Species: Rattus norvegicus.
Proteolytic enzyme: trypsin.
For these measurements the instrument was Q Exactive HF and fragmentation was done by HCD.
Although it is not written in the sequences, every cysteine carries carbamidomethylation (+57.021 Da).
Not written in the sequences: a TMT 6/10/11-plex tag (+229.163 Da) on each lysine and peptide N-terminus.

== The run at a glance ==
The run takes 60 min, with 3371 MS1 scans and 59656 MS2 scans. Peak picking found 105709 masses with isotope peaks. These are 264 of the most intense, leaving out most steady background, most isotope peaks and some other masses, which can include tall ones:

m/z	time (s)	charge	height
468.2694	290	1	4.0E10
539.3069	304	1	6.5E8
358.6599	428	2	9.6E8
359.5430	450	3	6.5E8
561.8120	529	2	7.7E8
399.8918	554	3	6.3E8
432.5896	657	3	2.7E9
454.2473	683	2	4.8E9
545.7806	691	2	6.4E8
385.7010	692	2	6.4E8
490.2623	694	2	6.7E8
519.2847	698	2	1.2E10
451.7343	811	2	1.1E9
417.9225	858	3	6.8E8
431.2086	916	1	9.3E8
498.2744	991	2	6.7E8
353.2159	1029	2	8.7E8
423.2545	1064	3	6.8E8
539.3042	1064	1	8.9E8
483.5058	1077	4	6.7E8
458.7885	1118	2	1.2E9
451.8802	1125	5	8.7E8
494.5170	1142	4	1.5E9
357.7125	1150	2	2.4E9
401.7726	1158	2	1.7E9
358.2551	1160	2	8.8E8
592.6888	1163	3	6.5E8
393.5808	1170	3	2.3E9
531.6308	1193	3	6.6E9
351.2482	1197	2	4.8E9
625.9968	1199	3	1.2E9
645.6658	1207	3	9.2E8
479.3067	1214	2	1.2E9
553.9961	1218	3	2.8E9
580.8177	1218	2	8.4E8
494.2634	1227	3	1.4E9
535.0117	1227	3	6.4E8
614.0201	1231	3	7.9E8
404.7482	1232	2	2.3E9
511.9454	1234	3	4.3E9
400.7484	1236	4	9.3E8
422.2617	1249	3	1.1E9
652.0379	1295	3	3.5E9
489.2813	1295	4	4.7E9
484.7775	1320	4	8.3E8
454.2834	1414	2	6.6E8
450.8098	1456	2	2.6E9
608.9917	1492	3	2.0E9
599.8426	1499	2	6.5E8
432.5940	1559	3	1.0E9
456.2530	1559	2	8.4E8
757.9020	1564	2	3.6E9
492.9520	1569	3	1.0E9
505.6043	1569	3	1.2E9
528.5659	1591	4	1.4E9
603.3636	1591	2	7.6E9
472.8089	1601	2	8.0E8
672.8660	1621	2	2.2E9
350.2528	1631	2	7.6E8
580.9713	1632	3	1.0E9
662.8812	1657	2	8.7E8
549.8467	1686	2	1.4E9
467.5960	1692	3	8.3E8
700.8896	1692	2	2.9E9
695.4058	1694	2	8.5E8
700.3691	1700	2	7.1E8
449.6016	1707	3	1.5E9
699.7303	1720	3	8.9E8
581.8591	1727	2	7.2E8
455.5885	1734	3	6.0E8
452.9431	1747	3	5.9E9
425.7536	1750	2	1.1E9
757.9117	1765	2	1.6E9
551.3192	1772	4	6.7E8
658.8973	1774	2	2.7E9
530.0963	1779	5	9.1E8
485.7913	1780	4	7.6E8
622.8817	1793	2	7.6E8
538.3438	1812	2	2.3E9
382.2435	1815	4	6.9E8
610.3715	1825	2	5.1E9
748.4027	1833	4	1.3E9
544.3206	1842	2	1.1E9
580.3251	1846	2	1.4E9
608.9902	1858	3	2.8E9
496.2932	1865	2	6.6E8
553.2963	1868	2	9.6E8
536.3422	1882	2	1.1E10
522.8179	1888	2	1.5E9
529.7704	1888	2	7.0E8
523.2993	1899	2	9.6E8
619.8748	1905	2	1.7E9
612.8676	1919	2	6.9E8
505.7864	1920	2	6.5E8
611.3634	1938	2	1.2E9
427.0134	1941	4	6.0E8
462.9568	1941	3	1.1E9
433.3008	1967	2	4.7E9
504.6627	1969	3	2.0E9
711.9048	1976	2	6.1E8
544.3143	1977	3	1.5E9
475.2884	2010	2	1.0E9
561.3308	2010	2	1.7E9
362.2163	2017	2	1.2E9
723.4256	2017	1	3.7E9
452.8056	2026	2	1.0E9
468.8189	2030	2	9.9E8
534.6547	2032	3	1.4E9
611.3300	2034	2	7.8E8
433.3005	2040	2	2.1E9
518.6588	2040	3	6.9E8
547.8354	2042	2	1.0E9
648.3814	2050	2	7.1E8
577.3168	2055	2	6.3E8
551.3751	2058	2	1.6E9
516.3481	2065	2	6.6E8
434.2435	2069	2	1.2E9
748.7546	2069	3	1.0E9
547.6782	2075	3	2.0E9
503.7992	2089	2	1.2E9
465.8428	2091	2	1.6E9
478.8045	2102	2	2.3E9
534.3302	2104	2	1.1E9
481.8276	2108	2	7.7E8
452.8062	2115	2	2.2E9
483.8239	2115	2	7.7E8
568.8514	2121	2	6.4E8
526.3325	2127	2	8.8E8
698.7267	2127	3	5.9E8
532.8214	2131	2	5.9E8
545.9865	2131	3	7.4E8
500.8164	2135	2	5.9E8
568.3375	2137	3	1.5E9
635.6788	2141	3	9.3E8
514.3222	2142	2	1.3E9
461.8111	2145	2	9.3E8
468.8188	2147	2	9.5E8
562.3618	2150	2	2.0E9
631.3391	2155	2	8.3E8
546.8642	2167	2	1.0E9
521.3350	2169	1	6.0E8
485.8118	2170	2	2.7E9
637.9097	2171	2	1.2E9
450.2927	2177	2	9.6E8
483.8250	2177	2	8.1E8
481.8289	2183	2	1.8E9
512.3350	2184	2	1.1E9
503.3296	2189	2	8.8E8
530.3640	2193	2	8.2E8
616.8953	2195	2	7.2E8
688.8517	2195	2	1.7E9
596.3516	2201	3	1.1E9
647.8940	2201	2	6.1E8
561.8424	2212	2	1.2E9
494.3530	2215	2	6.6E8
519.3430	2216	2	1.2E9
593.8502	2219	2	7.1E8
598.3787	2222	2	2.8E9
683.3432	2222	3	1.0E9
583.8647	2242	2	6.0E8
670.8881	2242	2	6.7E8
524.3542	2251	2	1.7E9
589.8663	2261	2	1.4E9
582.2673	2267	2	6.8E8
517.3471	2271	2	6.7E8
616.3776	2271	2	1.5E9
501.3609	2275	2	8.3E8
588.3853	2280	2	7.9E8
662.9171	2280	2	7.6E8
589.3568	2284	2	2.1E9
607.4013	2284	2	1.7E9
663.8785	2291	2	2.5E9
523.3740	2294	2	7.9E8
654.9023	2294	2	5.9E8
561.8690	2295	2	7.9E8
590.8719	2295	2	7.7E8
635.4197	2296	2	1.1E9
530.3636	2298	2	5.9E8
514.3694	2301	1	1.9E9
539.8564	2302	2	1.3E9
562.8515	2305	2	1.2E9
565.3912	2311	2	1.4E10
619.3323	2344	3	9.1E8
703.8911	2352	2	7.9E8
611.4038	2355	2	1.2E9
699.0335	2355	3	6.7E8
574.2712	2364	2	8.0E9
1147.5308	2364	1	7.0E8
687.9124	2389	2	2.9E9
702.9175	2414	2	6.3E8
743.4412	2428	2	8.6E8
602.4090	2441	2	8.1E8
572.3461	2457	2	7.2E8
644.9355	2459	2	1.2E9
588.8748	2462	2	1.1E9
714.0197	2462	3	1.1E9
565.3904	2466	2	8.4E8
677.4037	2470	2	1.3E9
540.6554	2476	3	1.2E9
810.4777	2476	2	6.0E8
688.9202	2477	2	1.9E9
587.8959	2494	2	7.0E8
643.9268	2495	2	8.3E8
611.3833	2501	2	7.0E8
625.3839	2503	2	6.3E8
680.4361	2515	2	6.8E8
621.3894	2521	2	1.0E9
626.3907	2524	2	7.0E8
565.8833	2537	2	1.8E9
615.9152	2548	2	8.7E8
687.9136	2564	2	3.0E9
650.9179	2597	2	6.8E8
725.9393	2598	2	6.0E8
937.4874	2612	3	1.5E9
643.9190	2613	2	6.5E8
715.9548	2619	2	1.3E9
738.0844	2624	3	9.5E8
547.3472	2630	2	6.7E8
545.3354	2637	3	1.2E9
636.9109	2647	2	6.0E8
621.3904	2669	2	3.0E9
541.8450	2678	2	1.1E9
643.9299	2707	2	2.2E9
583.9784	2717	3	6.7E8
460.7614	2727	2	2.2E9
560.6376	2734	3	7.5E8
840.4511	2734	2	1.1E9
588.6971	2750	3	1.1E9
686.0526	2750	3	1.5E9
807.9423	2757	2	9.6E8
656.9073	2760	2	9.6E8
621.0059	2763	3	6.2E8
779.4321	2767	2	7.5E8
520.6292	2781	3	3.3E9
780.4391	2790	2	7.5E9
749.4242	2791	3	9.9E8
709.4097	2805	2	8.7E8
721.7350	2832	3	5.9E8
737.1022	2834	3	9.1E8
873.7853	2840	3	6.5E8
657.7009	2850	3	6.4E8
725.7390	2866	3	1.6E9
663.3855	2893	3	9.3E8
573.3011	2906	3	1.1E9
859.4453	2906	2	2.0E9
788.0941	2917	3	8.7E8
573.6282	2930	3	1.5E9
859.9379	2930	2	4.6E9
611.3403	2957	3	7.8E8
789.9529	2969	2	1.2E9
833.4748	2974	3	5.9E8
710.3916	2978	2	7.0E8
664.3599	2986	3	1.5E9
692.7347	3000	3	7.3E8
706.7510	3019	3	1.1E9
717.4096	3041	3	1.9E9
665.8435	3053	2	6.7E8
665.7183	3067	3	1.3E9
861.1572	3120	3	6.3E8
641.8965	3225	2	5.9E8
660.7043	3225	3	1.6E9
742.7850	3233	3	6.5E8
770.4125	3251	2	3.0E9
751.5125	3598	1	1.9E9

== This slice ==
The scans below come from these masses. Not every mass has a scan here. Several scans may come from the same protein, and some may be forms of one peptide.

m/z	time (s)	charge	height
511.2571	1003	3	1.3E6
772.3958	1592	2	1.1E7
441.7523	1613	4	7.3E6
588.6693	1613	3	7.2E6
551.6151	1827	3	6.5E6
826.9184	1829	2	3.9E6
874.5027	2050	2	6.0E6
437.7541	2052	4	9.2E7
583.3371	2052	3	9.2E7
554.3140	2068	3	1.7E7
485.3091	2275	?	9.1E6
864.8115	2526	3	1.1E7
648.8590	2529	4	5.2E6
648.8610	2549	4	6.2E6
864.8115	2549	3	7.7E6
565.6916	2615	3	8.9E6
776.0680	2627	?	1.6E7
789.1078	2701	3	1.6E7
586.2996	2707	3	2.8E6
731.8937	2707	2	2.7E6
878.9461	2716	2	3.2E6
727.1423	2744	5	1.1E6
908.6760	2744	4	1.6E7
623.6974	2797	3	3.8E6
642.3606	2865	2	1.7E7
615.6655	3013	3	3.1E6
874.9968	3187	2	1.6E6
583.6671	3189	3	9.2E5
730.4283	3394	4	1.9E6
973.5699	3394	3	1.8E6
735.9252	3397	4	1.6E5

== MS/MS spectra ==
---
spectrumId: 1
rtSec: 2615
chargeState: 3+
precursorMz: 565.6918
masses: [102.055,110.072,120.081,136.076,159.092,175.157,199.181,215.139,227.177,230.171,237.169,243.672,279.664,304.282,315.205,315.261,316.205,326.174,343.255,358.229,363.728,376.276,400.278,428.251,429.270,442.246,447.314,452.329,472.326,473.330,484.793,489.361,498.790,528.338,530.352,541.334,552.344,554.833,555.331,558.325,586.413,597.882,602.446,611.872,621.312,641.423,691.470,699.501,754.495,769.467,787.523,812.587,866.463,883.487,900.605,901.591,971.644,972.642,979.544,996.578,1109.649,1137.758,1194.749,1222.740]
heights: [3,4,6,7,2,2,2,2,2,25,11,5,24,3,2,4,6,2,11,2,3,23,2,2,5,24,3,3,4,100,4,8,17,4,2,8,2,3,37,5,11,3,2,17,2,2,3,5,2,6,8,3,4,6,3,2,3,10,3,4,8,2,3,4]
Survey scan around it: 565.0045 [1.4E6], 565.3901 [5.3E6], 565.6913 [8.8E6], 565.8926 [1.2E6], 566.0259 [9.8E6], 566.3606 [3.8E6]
Possible identities:
  GRDPVEILIPK - high
Peak identities: 473.330 (y2); 555.331 (b8++); 230.171 (cleaved tag); 279.664 (b3++); 442.246 (b6++); 376.276 (y1); 498.790 (b7++); 611.872 (b9++); 237.169 (y2++); 586.413 (y3); 1109.649 (b8); 883.487 (b6); 558.325 (b3); 699.501 (y4); 1222.740 (b9); 866.463 (b6-NH3); 996.578 (b7); 1194.749 (a9); 979.544 (b7-NH3); 812.587 (y5); 102.055 (imm. E); 326.174 (int PVE); 1137.758 (y8); 552.344 (int PVEIL); 227.177 (int IL); 199.181 (int IL-CO)

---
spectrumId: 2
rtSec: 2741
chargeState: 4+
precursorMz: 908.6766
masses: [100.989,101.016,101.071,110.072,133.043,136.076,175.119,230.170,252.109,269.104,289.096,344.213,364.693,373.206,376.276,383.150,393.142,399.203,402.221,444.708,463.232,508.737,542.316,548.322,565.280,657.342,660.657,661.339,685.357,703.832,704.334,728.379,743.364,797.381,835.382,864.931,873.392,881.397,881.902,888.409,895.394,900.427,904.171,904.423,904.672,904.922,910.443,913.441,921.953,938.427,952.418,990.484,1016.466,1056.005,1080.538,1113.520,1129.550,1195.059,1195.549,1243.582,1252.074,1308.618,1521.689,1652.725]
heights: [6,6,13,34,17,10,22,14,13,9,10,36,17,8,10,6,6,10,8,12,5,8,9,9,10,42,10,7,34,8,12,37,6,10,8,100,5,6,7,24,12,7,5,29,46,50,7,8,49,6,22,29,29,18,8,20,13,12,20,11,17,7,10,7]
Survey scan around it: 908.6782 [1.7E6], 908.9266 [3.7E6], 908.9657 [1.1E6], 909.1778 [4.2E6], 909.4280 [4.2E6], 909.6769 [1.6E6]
Possible identities:
  NPTDACQLNYDMHNPFDICAASYRPIYR - high
Peak identities: 864.931 (y14++); 904.922 (precursor-NH3++++ iso2); 921.953 (y15++); 904.672 (precursor-NH3++++ iso1); 657.342 (b4); 728.379 (b5); 344.213 (b1); 110.072 (imm. H); 685.357 (y11++); 1016.466 (b7); 990.484 (y16++); 904.423 (precursor-NH3++++); 888.409 (b6); 952.418 (b14++); 175.119 (y1); 1113.520 (y18++); 1056.005 (y17++); 133.043 (imm. C(cam)); 1252.074 (y20++); 230.170 (cleaved tag); 1129.550 (b8); 101.071 (imm. Q); 252.109 (int HN); 704.334 (y17+++); 895.394 (b13++); 1195.059 (y19++); 1243.582 (b9); 289.096 (int CQ); 660.657 (y16+++); 1521.689 (b11); 136.076 (imm. Y); 548.322 (y4); 542.316 (b3); 913.441 (y15-NH3++); 1652.725 (b12); 1308.618 (y21++); 393.142 (int NYD); 383.150 (int MHN); 904.171 (precursor-H2O++++)

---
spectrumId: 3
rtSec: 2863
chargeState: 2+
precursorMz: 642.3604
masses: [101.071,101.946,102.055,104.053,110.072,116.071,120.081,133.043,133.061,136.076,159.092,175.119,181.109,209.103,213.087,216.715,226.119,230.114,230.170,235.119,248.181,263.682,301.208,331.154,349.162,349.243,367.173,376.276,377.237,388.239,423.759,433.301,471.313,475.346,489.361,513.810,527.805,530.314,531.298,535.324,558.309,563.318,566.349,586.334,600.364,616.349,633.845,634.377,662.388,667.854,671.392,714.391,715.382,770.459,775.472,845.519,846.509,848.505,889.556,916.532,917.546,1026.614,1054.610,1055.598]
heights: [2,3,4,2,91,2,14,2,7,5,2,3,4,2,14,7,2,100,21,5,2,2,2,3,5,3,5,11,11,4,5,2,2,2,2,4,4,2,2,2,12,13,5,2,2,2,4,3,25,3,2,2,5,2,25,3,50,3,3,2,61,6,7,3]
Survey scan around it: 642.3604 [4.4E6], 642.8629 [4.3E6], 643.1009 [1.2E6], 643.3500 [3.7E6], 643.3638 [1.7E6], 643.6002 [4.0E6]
Possible identities:
  FWVLAAHPN - high
Peak identities: 230.114 (y2); 110.072 (imm. H); 917.546 (b6); 846.509 (b5); 775.472 (b4); 662.388 (b3); 230.170 (cleaved tag); 120.081 (imm. F); 213.087 (y2-NH3); 563.318 (b2); 377.237 (b1); 1054.610 (b7); 133.061 (y1); 1026.614 (a7); 235.119 (int HP); 349.162 (y3-H2O); 367.173 (y3); 527.805 (b7++); 633.845 (precursor-NH3++); 181.109 (int AH-CO); 349.243 (a1); 889.556 (a6); 209.103 (int AH); 535.324 (a2); 159.092 (imm. W)

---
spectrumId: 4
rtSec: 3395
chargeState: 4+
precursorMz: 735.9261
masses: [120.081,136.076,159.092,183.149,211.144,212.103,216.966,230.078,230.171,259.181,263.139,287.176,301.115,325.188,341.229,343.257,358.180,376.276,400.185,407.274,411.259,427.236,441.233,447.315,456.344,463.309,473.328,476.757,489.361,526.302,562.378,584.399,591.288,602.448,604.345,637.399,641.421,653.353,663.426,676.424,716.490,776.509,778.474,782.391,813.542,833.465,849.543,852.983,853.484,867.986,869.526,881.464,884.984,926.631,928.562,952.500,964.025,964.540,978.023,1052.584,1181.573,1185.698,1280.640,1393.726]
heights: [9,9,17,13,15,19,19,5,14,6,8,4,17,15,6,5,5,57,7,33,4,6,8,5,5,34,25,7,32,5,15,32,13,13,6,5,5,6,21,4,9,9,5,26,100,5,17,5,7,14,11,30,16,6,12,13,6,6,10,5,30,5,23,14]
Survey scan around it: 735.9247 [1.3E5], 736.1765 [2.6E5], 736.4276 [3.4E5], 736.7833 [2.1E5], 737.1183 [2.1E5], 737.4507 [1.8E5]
Possible identities:
  LLQPPAPIM[Oxidation]PLDTNWPLLTVSK plus a sodium ion in place of a proton (+21.982 Da), site not determined - very low
  LLQPPAP[Oxidation]IMPLDTNWPLLTVSK with a sodium ion in place of a proton (+21.982 Da) (unlocalised) - very low
The fragments leave the site open.
Peak identities, taking the likeliest candidate: 376.276 (y1); 463.309 (y2); 584.399 (b3); 663.426 (y4); 849.543 (b6); 159.092 (imm. W); 562.378 (y3); 867.986 (y13++); 230.171 (cleaved tag); 776.509 (y5); 456.344 (b2); 358.180 (int PIM[Oxidation]); 343.257 (b1)

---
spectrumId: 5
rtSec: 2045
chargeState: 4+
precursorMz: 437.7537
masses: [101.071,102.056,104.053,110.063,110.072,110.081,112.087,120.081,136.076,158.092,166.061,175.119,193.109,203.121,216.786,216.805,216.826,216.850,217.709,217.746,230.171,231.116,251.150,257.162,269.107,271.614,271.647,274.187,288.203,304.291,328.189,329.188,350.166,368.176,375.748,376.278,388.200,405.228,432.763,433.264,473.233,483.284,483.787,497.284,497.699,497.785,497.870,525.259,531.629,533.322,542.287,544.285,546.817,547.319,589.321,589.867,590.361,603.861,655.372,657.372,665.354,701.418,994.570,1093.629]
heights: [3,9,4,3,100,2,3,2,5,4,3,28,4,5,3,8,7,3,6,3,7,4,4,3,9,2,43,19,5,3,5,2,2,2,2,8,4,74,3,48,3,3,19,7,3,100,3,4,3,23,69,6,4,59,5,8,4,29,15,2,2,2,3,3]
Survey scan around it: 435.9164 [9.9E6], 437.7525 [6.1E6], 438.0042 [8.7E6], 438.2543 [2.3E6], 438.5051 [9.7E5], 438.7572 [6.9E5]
Possible identities:
  KYDEVLHMVR - high
Peak identities: 110.072 (imm. H); 497.785 (b4++); 405.228 (y3); 542.287 (y4); 547.319 (b5++); 433.264 (b3++); 271.647 (y4++); 603.861 (b6++); 175.119 (y1); 274.187 (y2); 655.372 (y5); 269.107 (int HM); 102.056 (imm. E); 230.171 (cleaved tag); 203.121 (int MV-CO); 328.189 (y5++); 136.076 (imm. Y); 525.259 (y4-NH3); 251.150 (int LH); 104.053 (imm. M); 158.092 (y1-NH3); 231.116 (int MV); 388.200 (y3-NH3); 994.570 (b4); 257.162 (y2-NH3); 112.087 (imm. R-NH3); 1093.629 (b5); 368.176 (int HMV); 375.748 (b2++)

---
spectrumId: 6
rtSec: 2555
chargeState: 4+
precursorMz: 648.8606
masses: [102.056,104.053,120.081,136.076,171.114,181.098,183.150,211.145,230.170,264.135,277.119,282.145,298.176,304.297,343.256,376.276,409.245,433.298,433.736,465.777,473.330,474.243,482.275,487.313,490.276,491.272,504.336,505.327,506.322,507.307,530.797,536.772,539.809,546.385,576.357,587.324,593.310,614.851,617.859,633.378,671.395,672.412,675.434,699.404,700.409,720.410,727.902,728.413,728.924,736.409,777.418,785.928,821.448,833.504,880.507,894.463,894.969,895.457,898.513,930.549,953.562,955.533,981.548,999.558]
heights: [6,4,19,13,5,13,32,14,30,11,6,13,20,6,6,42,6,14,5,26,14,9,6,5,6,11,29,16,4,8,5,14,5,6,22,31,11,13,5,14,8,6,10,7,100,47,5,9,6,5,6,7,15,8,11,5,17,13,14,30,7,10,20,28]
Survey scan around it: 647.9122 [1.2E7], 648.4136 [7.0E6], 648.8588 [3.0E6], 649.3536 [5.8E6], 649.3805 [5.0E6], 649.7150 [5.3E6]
Possible identities:
  KDDPVTNLNN[Deamidated]AFEVAEK - fairly high
  KDDPVTNLN[Deamidated]NAFEVAEK - very low
The fragments leave the site open.
Peak identities, taking the likeliest candidate: 376.276 (y1); 230.170 (cleaved tag); 576.357 (y3); 298.176 (int PVT); 120.081 (imm. F); 821.448 (b11++); 614.851 (b7++); 728.413 (b9++); 507.307 (b5++); 671.395 (b8++); 785.928 (b10++); 409.245 (b3++); 102.056 (imm. E); 777.418 (b10-NH3++); 487.313 (y2-H2O)

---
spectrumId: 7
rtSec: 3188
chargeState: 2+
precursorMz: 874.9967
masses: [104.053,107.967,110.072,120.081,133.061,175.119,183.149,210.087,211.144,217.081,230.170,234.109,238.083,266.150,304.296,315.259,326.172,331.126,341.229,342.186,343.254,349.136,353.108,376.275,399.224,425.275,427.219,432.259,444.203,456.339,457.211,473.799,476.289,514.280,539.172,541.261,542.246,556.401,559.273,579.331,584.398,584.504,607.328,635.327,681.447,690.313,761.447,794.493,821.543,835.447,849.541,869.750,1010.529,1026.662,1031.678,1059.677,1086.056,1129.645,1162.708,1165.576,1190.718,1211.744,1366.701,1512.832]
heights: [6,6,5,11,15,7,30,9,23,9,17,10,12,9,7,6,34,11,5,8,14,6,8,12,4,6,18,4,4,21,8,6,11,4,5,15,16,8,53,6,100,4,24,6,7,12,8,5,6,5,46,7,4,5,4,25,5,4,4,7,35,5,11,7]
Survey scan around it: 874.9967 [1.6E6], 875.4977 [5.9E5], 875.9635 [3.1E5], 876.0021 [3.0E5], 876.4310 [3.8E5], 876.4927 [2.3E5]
Possible identities:
  LLQPPAPIMPLDTN - high
Peak identities: 584.398 (b3); 559.273 (y5); 849.541 (b6); 1190.718 (b9); 326.172 (int PLD); 183.149 (int PI-CO); 1059.677 (b8); 607.328 (int PPAPIM); 211.144 (int PI); 456.339 (b2); 427.219 (int PLDT); 230.170 (cleaved tag); 542.246 (y5-NH3); 133.061 (y1); 541.261 (y5-H2O); 343.254 (b1); 690.313 (y6); 476.289 (int PPAPI); 331.126 (y3-H2O); 234.109 (y2); 217.081 (y2-NH3); 266.150 (int PPA); 556.401 (a3); 342.186 (int PIM); 457.211 (int MPLD); 681.447 (b4); 821.543 (a6); 349.136 (y3); 315.259 (a1); 104.053 (imm. M); 1031.678 (a8)

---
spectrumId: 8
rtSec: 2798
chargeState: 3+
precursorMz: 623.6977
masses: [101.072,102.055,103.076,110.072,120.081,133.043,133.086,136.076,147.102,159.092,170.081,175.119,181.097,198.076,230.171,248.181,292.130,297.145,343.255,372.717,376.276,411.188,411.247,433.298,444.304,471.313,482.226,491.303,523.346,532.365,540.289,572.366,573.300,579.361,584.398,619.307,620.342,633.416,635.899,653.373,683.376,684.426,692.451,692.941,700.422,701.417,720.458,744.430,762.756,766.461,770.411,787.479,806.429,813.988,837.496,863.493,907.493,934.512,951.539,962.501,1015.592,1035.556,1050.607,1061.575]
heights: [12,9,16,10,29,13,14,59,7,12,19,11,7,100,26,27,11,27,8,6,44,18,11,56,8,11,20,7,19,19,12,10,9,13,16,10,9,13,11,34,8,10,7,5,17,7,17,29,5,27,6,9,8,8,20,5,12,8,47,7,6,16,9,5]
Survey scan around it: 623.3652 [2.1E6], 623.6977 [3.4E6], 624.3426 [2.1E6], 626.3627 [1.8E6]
Possible identities:
  LQLCYQLSTVGK selected as M+1 - high
Peak identities: 136.076 (imm. Y); 433.298 (y2); 376.276 (y1); 744.430 (b4); 230.171 (cleaved tag); 532.365 (y3); 1035.556 (b6); 584.398 (b3); 133.043 (imm. C(cam)); 633.416 (y4); 101.072 (imm. Q); 907.493 (b5); 471.313 (b2); 343.255 (b1)

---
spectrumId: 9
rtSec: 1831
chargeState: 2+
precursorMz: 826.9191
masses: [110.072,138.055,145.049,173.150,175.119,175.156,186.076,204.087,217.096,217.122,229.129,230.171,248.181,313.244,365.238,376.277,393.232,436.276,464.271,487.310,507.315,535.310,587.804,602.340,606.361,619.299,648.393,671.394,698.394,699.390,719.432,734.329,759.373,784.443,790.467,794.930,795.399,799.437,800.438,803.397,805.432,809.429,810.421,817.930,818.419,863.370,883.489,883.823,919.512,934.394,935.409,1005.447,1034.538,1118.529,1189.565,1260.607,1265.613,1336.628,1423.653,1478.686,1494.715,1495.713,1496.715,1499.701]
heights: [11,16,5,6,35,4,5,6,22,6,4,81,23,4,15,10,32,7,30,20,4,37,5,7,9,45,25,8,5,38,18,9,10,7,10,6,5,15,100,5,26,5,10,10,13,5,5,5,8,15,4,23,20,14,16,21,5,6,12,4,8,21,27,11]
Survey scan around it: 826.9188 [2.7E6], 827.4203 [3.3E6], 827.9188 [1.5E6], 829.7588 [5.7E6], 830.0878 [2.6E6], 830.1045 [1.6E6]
Possible identities:
  YAALAAEDCAAAAR - high
Peak identities: 230.171 (cleaved tag); 619.299 (y6); 535.310 (b3); 175.119 (y1); 393.232 (b1); 464.271 (b2); 648.393 (b4); 1005.447 (y10); 1260.607 (y13); 1034.538 (b8); 719.432 (b5); 1189.565 (y12); 934.394 (y9); 365.238 (a1); 1118.529 (y11); 790.467 (b6); 734.329 (y7); 919.512 (b7); 436.276 (a2); 1336.628 (b11); 1265.613 (b10); 863.370 (y8); 507.315 (a3); 229.129 (y2-NH3)

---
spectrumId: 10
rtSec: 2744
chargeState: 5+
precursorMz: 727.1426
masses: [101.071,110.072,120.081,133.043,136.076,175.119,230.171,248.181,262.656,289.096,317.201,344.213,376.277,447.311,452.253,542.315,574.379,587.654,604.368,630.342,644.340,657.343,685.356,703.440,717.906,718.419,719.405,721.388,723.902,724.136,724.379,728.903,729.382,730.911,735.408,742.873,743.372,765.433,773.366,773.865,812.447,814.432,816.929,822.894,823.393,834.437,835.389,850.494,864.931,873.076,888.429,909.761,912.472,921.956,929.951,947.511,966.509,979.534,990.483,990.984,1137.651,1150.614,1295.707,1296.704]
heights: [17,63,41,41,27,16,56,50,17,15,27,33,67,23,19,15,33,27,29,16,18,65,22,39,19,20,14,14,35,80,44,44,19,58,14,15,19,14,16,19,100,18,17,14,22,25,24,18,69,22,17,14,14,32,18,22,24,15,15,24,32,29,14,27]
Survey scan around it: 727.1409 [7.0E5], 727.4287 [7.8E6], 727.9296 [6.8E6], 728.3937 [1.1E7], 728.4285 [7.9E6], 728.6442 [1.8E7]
Same neutral mass as scan 2, at another charge and at about the same time. Recurring here: scan 2's b1, b3, b4, y1, y11++, y14++, y15++ and y16++.
Possible identities:
  NPTDACQLNYDMHNPFDICAASYRPIYR - fairly high
Peak identities: 864.931 (y14++); 657.343 (b4); 110.072 (imm. H); 230.171 (cleaved tag); 120.081 (imm. F); 133.043 (imm. C(cam)); 344.213 (b1); 921.956 (y15++); 136.076 (imm. Y); 990.984 (y16++ iso1); 685.356 (y11++); 743.372 (y12++ iso1); 101.071 (imm. Q); 175.119 (y1); 990.483 (y16++); 542.315 (b3); 742.873 (y12++)

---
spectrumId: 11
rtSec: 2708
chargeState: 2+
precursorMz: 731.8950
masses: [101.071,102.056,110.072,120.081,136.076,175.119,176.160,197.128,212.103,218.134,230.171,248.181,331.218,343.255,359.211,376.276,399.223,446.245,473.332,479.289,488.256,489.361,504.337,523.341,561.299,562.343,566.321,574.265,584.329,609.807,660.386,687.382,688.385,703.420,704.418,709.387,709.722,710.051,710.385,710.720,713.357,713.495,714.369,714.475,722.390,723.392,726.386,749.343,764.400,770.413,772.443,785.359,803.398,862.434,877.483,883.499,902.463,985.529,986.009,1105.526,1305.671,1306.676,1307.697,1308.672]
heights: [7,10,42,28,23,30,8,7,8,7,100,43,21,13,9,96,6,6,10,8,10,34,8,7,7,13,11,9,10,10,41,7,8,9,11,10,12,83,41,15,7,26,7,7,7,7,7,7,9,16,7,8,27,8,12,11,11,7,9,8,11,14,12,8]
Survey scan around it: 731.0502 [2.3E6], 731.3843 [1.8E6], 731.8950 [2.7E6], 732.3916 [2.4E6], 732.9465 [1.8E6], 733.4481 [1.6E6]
Possible identities:
  EELSN[Deamidated]VLAAMR - high
Peak identities: 230.171 (cleaved tag); 660.386 (y6); 175.119 (y1); 803.398 (b5); 331.218 (a1); 902.463 (b6); 488.256 (b2); 102.056 (imm. E); 359.211 (b1); 862.434 (y8); 723.392 (precursor-NH3++)

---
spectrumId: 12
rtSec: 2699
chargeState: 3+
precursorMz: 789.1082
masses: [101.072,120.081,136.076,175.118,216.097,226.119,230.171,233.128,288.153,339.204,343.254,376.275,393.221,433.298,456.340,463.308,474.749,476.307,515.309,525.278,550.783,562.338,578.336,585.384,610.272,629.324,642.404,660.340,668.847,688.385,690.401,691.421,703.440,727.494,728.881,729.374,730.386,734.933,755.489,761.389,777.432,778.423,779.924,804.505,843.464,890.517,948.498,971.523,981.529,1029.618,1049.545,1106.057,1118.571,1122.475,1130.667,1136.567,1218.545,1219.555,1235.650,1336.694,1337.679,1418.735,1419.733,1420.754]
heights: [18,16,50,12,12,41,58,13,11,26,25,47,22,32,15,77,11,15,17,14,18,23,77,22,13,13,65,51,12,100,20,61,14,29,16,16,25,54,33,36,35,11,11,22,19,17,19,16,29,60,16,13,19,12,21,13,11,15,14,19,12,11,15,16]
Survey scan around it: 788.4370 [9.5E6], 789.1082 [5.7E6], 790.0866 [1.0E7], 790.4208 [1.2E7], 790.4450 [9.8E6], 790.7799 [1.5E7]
Possible identities:
  LSGSNPYTSVTPQIIN[Deamidated]SK - high
Peak identities: 688.385 (b5); 463.308 (y2); 578.336 (y3); 691.421 (y4); 1029.618 (y7); 230.171 (cleaved tag); 136.076 (imm. Y); 376.275 (y1); 339.204 (int PQI); 343.254 (b1); 804.505 (y5); 1130.667 (y8); 948.498 (b7); 1336.694 (b11); 1118.571 (b9-H2O); 101.072 (imm. Q); 515.309 (y7++); 1049.545 (b8); 1235.650 (b10); 1136.567 (b9)

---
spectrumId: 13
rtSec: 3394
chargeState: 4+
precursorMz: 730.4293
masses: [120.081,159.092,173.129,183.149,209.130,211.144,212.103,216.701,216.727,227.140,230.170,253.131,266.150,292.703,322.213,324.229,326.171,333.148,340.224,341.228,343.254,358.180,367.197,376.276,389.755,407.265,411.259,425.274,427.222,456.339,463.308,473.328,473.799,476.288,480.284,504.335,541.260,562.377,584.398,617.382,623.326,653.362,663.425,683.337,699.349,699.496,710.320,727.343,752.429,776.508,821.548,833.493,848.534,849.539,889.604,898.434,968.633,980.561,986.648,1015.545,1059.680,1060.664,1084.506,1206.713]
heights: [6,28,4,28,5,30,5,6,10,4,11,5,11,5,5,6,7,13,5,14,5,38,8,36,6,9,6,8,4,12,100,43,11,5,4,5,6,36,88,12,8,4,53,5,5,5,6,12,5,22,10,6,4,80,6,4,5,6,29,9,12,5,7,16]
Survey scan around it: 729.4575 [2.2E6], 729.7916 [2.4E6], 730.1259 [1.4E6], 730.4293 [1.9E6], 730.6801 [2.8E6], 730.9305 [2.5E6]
Compared with scan 7, the neutral mass is about 1169.71 Da heavier. Recurring here: scan 7's b1, b2, b3, b6 and b8.
Possible identities:
  LLQPPAPIM[Oxidation]PLDTNWPLLTVSK - high
Peak identities: 463.308 (y2); 584.398 (b3); 849.539 (b6); 663.425 (y4); 358.180 (int PIM[Oxidation]); 376.276 (y1); 562.377 (y3); 211.144 (int PI); 986.648 (y7); 159.092 (imm. W); 183.149 (int PI-CO); 776.508 (y5); 1206.713 (b9); 727.343 (int PLDTNW); 1059.680 (b8); 456.339 (b2); 230.170 (cleaved tag); 266.150 (int PPA); 821.548 (a6); 623.326 (int PPAPIM[Oxidation]); 425.274 (int PLLT); 326.171 (int PLD); 541.260 (int PLDTN); 324.229 (int PLL); 343.254 (b1); 476.288 (int PPAPI); 968.633 (y7-H2O); 427.222 (int PLDT)

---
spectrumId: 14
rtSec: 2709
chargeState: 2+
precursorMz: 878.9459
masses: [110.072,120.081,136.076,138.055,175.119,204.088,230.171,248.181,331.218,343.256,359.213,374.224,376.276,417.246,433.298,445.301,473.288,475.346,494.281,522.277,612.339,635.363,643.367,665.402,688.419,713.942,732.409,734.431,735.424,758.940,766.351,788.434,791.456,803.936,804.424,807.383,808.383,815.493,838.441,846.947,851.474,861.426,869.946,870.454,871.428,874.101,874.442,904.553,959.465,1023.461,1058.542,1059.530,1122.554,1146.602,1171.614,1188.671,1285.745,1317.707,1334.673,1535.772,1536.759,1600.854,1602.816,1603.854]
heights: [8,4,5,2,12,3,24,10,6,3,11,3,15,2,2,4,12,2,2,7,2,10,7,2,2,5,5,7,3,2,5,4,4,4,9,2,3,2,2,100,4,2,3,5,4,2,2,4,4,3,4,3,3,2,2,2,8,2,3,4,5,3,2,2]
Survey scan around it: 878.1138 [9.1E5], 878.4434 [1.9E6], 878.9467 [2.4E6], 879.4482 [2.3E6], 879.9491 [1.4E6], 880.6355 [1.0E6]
Possible identities:
  EYIVGLCM[Oxidation]EIER - high
Peak identities: 846.947 (precursor-CH4SO++); 230.171 (cleaved tag); 175.119 (y1); 359.213 (b1); 635.363 (b3); 734.431 (b4); 522.277 (b2); 331.218 (a1); 136.076 (imm. Y); 870.454 (precursor-H2O++ iso1); 959.465 (y8-CH4SO); 791.456 (b5); 1334.673 (y11-CH4SO); 869.946 (precursor-H2O++); 1023.461 (y8); 417.246 (y3); 1171.614 (y10-CH4SO); 494.281 (a2)

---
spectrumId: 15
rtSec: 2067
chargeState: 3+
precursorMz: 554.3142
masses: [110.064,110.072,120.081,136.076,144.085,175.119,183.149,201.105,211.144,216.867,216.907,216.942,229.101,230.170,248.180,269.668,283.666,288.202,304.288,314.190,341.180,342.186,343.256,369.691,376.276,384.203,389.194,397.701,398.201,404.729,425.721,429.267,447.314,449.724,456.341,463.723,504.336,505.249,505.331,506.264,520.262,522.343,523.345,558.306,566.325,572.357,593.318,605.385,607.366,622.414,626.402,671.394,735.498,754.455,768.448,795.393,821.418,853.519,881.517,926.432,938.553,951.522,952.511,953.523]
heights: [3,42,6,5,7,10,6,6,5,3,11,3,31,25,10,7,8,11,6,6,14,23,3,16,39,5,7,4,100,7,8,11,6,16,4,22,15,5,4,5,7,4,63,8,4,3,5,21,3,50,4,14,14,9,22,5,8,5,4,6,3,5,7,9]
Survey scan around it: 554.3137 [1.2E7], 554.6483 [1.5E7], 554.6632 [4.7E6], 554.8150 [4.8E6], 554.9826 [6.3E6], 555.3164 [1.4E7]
Possible identities:
  AAGHDGGMIVFK - high
Peak identities: 398.201 (b7++); 523.345 (y2); 622.414 (y3); 110.072 (imm. H); 376.276 (y1); 230.170 (cleaved tag); 463.723 (b8++); 605.385 (y3-NH3); 369.691 (b6++); 735.498 (y4); 341.180 (b5++); 429.267 (b3); 283.666 (b4++); 389.194 (b7-H2O++); 520.262 (b9++); 926.432 (b8); 120.081 (imm. F); 795.393 (b7); 566.325 (b4); 505.331 (y2-H2O)

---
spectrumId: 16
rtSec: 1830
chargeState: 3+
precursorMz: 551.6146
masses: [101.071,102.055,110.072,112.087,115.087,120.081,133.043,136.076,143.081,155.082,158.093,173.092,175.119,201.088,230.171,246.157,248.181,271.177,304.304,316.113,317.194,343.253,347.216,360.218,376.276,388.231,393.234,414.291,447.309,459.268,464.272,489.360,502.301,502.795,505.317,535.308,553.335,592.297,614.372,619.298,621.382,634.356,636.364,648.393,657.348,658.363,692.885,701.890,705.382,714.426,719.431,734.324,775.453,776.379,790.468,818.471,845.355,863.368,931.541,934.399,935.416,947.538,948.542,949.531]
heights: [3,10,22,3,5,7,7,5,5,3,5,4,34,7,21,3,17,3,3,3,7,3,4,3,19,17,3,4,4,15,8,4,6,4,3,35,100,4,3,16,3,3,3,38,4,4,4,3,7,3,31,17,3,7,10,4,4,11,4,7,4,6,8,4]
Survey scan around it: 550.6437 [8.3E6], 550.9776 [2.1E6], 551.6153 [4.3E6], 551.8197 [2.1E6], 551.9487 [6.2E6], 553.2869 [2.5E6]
Same neutral mass as scan 9, in a different charge state and at about the same time. Shared peaks include scan 9's b4, b5, b6, y1, y6, y7, y8 and y9.
Possible identities:
  YAALAAEDCAAAAR - high
Peak identities: 648.393 (b4); 535.308 (b3); 175.119 (y1); 719.431 (b5); 230.171 (cleaved tag); 734.324 (y7); 388.231 (y4); 619.298 (y6); 459.268 (y5); 863.368 (y8); 102.055 (imm. E); 790.468 (b6); 464.272 (b2); 133.043 (imm. C(cam)); 317.194 (y3); 934.399 (y9); 201.088 (int AE); 115.087 (int AA-CO); 136.076 (imm. Y); 158.093 (y1-NH3); 143.081 (int AA); 173.092 (int AE-CO); 845.355 (y8-H2O); 393.234 (b1); 316.113 (int AED); 112.087 (imm. R-NH3); 246.157 (y2)

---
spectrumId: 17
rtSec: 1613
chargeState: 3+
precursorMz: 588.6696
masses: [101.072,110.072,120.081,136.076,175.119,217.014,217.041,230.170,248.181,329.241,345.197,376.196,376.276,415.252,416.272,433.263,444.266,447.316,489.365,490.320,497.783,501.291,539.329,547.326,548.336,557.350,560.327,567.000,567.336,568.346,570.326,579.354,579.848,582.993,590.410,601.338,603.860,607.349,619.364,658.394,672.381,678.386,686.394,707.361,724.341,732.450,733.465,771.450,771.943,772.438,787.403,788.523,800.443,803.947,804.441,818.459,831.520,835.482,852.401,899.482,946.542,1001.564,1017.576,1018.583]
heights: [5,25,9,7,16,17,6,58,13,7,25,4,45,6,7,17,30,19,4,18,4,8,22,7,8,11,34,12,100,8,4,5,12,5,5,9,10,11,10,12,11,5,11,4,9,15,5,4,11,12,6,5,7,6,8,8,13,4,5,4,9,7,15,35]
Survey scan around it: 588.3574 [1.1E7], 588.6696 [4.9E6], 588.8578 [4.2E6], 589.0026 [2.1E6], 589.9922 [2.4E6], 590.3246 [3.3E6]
Compared with scan 5, this peptide measures about 16.00 Da heavier. The peaks in common include that scan's b3++, b4++, b5++, b6++ and y1.
Possible identities:
  KYDEVLHM[Oxidation]VR - fairly high
Peak identities: 567.336 (precursor-CH4SO+++); 230.170 (cleaved tag); 110.072 (imm. H); 433.263 (b3++); 175.119 (y1); 672.381 (b7++); 603.860 (b6++); 547.326 (b5++); 136.076 (imm. Y); 582.993 (precursor-NH3+++); 733.465 (b2-NH3); 835.482 (y7-CH4SO); 899.482 (y7); 497.783 (b4++)

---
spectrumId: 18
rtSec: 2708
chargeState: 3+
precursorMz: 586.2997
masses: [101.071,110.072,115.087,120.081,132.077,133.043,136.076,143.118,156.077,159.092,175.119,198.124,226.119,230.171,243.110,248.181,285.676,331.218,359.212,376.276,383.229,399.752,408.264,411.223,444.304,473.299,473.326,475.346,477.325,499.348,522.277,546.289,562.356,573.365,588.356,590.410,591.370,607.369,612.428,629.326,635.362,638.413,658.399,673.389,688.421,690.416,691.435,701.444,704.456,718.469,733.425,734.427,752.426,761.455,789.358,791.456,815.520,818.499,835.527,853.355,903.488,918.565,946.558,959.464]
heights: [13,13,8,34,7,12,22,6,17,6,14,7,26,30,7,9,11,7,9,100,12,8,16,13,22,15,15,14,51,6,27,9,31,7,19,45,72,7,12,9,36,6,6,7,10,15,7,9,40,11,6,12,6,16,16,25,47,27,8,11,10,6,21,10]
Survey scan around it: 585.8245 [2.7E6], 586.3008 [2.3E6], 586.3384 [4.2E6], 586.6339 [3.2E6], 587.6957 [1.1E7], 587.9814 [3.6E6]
Same neutral mass as scan 14, at another charge and at about the same time. Recurring here: that scan's b1, b2, b3, b4, b5 and y1.
Possible identities:
  EYIVGLCM[Oxidation]EIER - high
Peak identities: 635.362 (b3); 230.171 (cleaved tag); 522.277 (b2); 791.456 (b5); 136.076 (imm. Y); 789.358 (y6-CH4SO); 175.119 (y1); 133.043 (imm. C(cam)); 734.427 (b4); 853.355 (y6); 959.464 (y8-CH4SO); 546.289 (y4); 629.326 (y5-CH4SO); 359.212 (b1); 331.218 (a1); 607.369 (a3)

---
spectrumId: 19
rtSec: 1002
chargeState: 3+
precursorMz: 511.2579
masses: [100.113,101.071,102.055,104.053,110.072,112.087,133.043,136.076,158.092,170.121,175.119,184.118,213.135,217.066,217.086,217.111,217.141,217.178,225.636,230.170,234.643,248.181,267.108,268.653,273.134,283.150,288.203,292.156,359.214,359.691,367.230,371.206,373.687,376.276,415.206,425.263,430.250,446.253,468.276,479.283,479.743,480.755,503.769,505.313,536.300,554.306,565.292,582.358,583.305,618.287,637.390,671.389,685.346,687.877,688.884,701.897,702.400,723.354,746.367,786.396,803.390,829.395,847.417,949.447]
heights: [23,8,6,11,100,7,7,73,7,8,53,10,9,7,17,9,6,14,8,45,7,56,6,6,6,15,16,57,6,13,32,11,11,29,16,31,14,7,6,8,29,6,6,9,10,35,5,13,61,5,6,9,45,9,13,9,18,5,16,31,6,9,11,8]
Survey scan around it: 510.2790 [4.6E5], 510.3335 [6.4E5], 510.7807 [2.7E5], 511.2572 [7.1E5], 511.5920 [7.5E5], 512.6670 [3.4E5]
Possible identities:
  HTN[Deamidated]YTMEHLR - medium
  HTN[Deamidated]YTMEHIR - very low
The I/L forms fit the peaks equally well.
Peak identities, taking the likeliest candidate: 110.072 (imm. H); 136.076 (imm. Y); 583.305 (b3); 292.156 (b3++); 175.119 (y1); 230.170 (cleaved tag); 685.346 (y5); 554.306 (y4); 367.230 (b1); 786.396 (y6); 425.263 (y3); 746.367 (b4); 288.203 (y2); 415.206 (b5-H2O++); 283.150 (b3-H2O++); 847.417 (b5); 104.053 (imm. M); 373.687 (b4++); 184.118 (b1++); 536.300 (y4-H2O); 213.135 (y3++); 225.636 (b2-H2O++); 949.447 (y7); 112.087 (imm. R-NH3); 158.092 (y1-NH3); 234.643 (b2++); 102.055 (imm. E); 268.653 (y4-H2O++); 468.276 (b2); 267.108 (int EH); 565.292 (b3-H2O)

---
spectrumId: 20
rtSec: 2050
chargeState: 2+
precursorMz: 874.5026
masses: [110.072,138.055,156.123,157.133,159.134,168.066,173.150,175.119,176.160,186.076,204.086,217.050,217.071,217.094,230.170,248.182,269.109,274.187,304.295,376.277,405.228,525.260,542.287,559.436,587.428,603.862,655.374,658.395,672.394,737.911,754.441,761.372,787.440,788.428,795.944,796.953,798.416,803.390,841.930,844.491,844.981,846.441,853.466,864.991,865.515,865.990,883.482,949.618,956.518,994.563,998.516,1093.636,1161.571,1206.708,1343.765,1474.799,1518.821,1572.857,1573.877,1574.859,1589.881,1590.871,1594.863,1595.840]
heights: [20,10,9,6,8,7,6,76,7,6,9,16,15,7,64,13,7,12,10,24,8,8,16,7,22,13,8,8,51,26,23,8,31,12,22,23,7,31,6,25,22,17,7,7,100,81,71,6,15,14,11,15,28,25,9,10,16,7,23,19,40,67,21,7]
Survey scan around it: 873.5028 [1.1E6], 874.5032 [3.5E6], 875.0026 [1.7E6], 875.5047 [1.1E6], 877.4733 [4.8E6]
The same neutral mass as scan 5, in a different charge state and at about the same time. Shared peaks include that scan's b4, b5, b6++, y1, y2, y3, y4 and y5.
Possible identities:
  KYDEVLHMVR - high
Peak identities: 865.515 (b3); 865.990 (precursor-NH3++); 175.119 (y1); 883.482 (y7); 230.170 (cleaved tag); 672.394 (b7++); 787.440 (b9++); 1161.571 (y9); 737.911 (b8++); 1206.708 (b6); 754.441 (y6); 1573.877 (b9); 587.428 (b1); 110.072 (imm. H); 542.287 (y4); 1093.636 (b5); 994.563 (b4); 603.862 (b6++); 274.187 (y2); 998.516 (y8); 1474.799 (b8); 1343.765 (b7); 405.228 (y3); 655.374 (y5); 525.260 (y4-NH3); 269.109 (int HM); 559.436 (a1)

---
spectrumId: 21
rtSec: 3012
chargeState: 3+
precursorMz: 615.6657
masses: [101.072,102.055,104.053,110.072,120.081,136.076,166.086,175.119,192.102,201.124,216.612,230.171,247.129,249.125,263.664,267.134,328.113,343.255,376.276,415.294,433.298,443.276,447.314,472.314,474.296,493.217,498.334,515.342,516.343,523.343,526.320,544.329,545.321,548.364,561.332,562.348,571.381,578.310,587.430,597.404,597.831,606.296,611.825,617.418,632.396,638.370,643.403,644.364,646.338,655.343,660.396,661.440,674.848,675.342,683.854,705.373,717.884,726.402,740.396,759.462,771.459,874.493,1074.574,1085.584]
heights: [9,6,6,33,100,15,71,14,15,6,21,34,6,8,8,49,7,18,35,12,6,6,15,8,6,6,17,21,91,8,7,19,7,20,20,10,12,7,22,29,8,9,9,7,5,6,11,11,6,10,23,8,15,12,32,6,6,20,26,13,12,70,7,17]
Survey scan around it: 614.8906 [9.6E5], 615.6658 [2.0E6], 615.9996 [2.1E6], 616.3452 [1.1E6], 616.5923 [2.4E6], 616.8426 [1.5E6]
Possible identities:
  IMSVVDPNHSGLVTF - high
Peak identities: 120.081 (imm. F); 166.086 (y1); 874.493 (b6); 267.134 (y2); 230.171 (cleaved tag); 110.072 (imm. H); 683.854 (b11++); 740.396 (b12++); 660.396 (b4); 561.332 (b3); 343.255 (b1); 1085.584 (b8); 674.848 (b11-H2O++); 759.462 (b5); 675.342 (b11-NH3++); 655.343 (b10++); 611.825 (b9++); 606.296 (int PNHSGL); 249.125 (y2-H2O); 493.217 (int PNHSG); 646.338 (b10-H2O++); 474.296 (b2); 104.053 (imm. M); 201.124 (int VT); 632.396 (a4)

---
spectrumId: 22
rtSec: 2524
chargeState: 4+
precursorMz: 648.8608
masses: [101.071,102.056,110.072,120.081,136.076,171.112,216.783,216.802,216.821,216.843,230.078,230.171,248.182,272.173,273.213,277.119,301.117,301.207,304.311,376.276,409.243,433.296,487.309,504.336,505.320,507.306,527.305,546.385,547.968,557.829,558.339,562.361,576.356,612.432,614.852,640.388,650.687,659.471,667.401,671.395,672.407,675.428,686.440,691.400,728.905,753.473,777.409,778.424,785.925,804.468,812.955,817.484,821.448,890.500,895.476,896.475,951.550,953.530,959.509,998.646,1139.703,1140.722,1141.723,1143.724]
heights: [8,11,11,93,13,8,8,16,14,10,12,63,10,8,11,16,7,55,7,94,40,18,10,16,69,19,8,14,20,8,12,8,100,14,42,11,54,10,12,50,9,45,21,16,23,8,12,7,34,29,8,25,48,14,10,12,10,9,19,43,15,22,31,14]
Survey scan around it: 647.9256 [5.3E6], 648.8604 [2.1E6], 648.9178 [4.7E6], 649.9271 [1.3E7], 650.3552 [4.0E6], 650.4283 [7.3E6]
The same precursor as scan 6. A modification may sit on another residue here, which would move the fragments between the two sites. The peaks in common include that scan's b3++, b5++, b7++, b8++, b10++, b11++, y1 and y3.
Possible identities:
  KDDPVTNLN[Deamidated]NAFEVAEK - fairly high
  KDDPVTNLNN[Deamidated]AFEVAEK - very low
The fragments leave the site open.
Peak identities, taking the likeliest candidate: 576.356 (y3); 376.276 (y1); 120.081 (imm. F); 505.320 (y2); 230.171 (cleaved tag); 671.395 (b8++); 821.448 (b11++); 675.428 (y4); 614.852 (b7++); 409.243 (b3++); 785.925 (b10++); 804.468 (y5); 817.484 (b3); 728.905 (b9++); 959.509 (b13++); 507.306 (b5++); 277.119 (int FE); 230.078 (int N[Deamidated]N); 777.409 (b10-NH3++); 102.056 (imm. E); 487.309 (y2-H2O); 557.829 (b6++); 171.112 (int VA); 301.117 (int N[Deamidated]NA)

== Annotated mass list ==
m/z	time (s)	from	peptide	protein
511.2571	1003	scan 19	HTN[Deamidated]YTMEHLR (I or L uncertain)	Actn4 (or a close relative)
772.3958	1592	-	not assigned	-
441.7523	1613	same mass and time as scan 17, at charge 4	KYDEVLHM[Oxidation]VR	Copa
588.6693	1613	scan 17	KYDEVLHM[Oxidation]VR	Copa
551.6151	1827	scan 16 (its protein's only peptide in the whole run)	YAALAAEDCAAAAR	Fbxl17 (rests on one peptide)
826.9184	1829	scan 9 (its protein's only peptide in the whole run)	YAALAAEDCAAAAR	Fbxl17 (rests on one peptide)
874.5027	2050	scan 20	KYDEVLHMVR	Copa
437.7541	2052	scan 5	KYDEVLHMVR	Copa
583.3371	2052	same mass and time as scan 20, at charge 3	KYDEVLHMVR	Copa
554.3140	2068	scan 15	AAGHDGGMIVFK	Copa
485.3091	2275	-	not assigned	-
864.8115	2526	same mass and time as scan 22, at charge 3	KDDPVTNLN[Deamidated]NAFEVAEK (site uncertain)	Actn4
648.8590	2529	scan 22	KDDPVTNLN[Deamidated]NAFEVAEK (site uncertain)	Actn4
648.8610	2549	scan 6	KDDPVTNLNN[Deamidated]AFEVAEK (site uncertain)	Actn4
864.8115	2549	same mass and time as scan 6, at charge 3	KDDPVTNLNN[Deamidated]AFEVAEK (site uncertain)	Actn4
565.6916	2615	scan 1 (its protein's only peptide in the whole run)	GRDPVEILIPK	Mepce (rests on one peptide)
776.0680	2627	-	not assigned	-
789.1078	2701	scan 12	LSGSNPYTSVTPQIIN[Deamidated]SK	Actn4
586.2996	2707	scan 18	EYIVGLCM[Oxidation]EIER	Copa
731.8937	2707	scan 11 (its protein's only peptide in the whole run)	EELSN[Deamidated]VLAAMR	Rpl36 (rests on one peptide)
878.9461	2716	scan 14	EYIVGLCM[Oxidation]EIER	Copa
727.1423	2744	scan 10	NPTDACQLNYDMHNPFDICAASYRPIYR	Copa
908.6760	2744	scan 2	NPTDACQLNYDMHNPFDICAASYRPIYR	Copa
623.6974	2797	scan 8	LQLCYQLSTVGK selected as M+1	Copa
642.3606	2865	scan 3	FWVLAAHPN	Copa
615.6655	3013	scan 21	IMSVVDPNHSGLVTF	Actn4
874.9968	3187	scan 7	LLQPPAPIMPLDTN	Copa
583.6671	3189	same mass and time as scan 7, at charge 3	LLQPPAPIMPLDTN	Copa
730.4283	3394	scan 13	LLQPPAPIM[Oxidation]PLDTNWPLLTVSK	Copa
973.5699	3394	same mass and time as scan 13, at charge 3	LLQPPAPIM[Oxidation]PLDTNWPLLTVSK	Copa
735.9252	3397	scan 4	LLQPPAPIM[Oxidation]PLDTNWPLLTVSK plus a sodium ion in place of a proton (+21.982 Da), site not determined (only a guess)	Copa, if the peptide is right

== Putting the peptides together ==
- Scans 2, 3, 5, 7, 8, 10, 13, 14, 15, 17, 18 and 20: 8 peptides of Coatomer subunit alpha (Copa, G3V6T1). These scans cover residues 297-305, 310-321, 610-619, 797-818, 1013-1024, 1062-1073 and 1154-1181 of its 1227 residues. Scan 4 may belong here too.
- Scans 6, 12, 19, 21 and 22: 4 peptides of Alpha-actinin-4 (Actn4, Q9QXQ0). These scans cover residues 217-233, 605-622, 724-733 and 814-828 of its 911 residues. 1 of the peptides could also come from a close relative.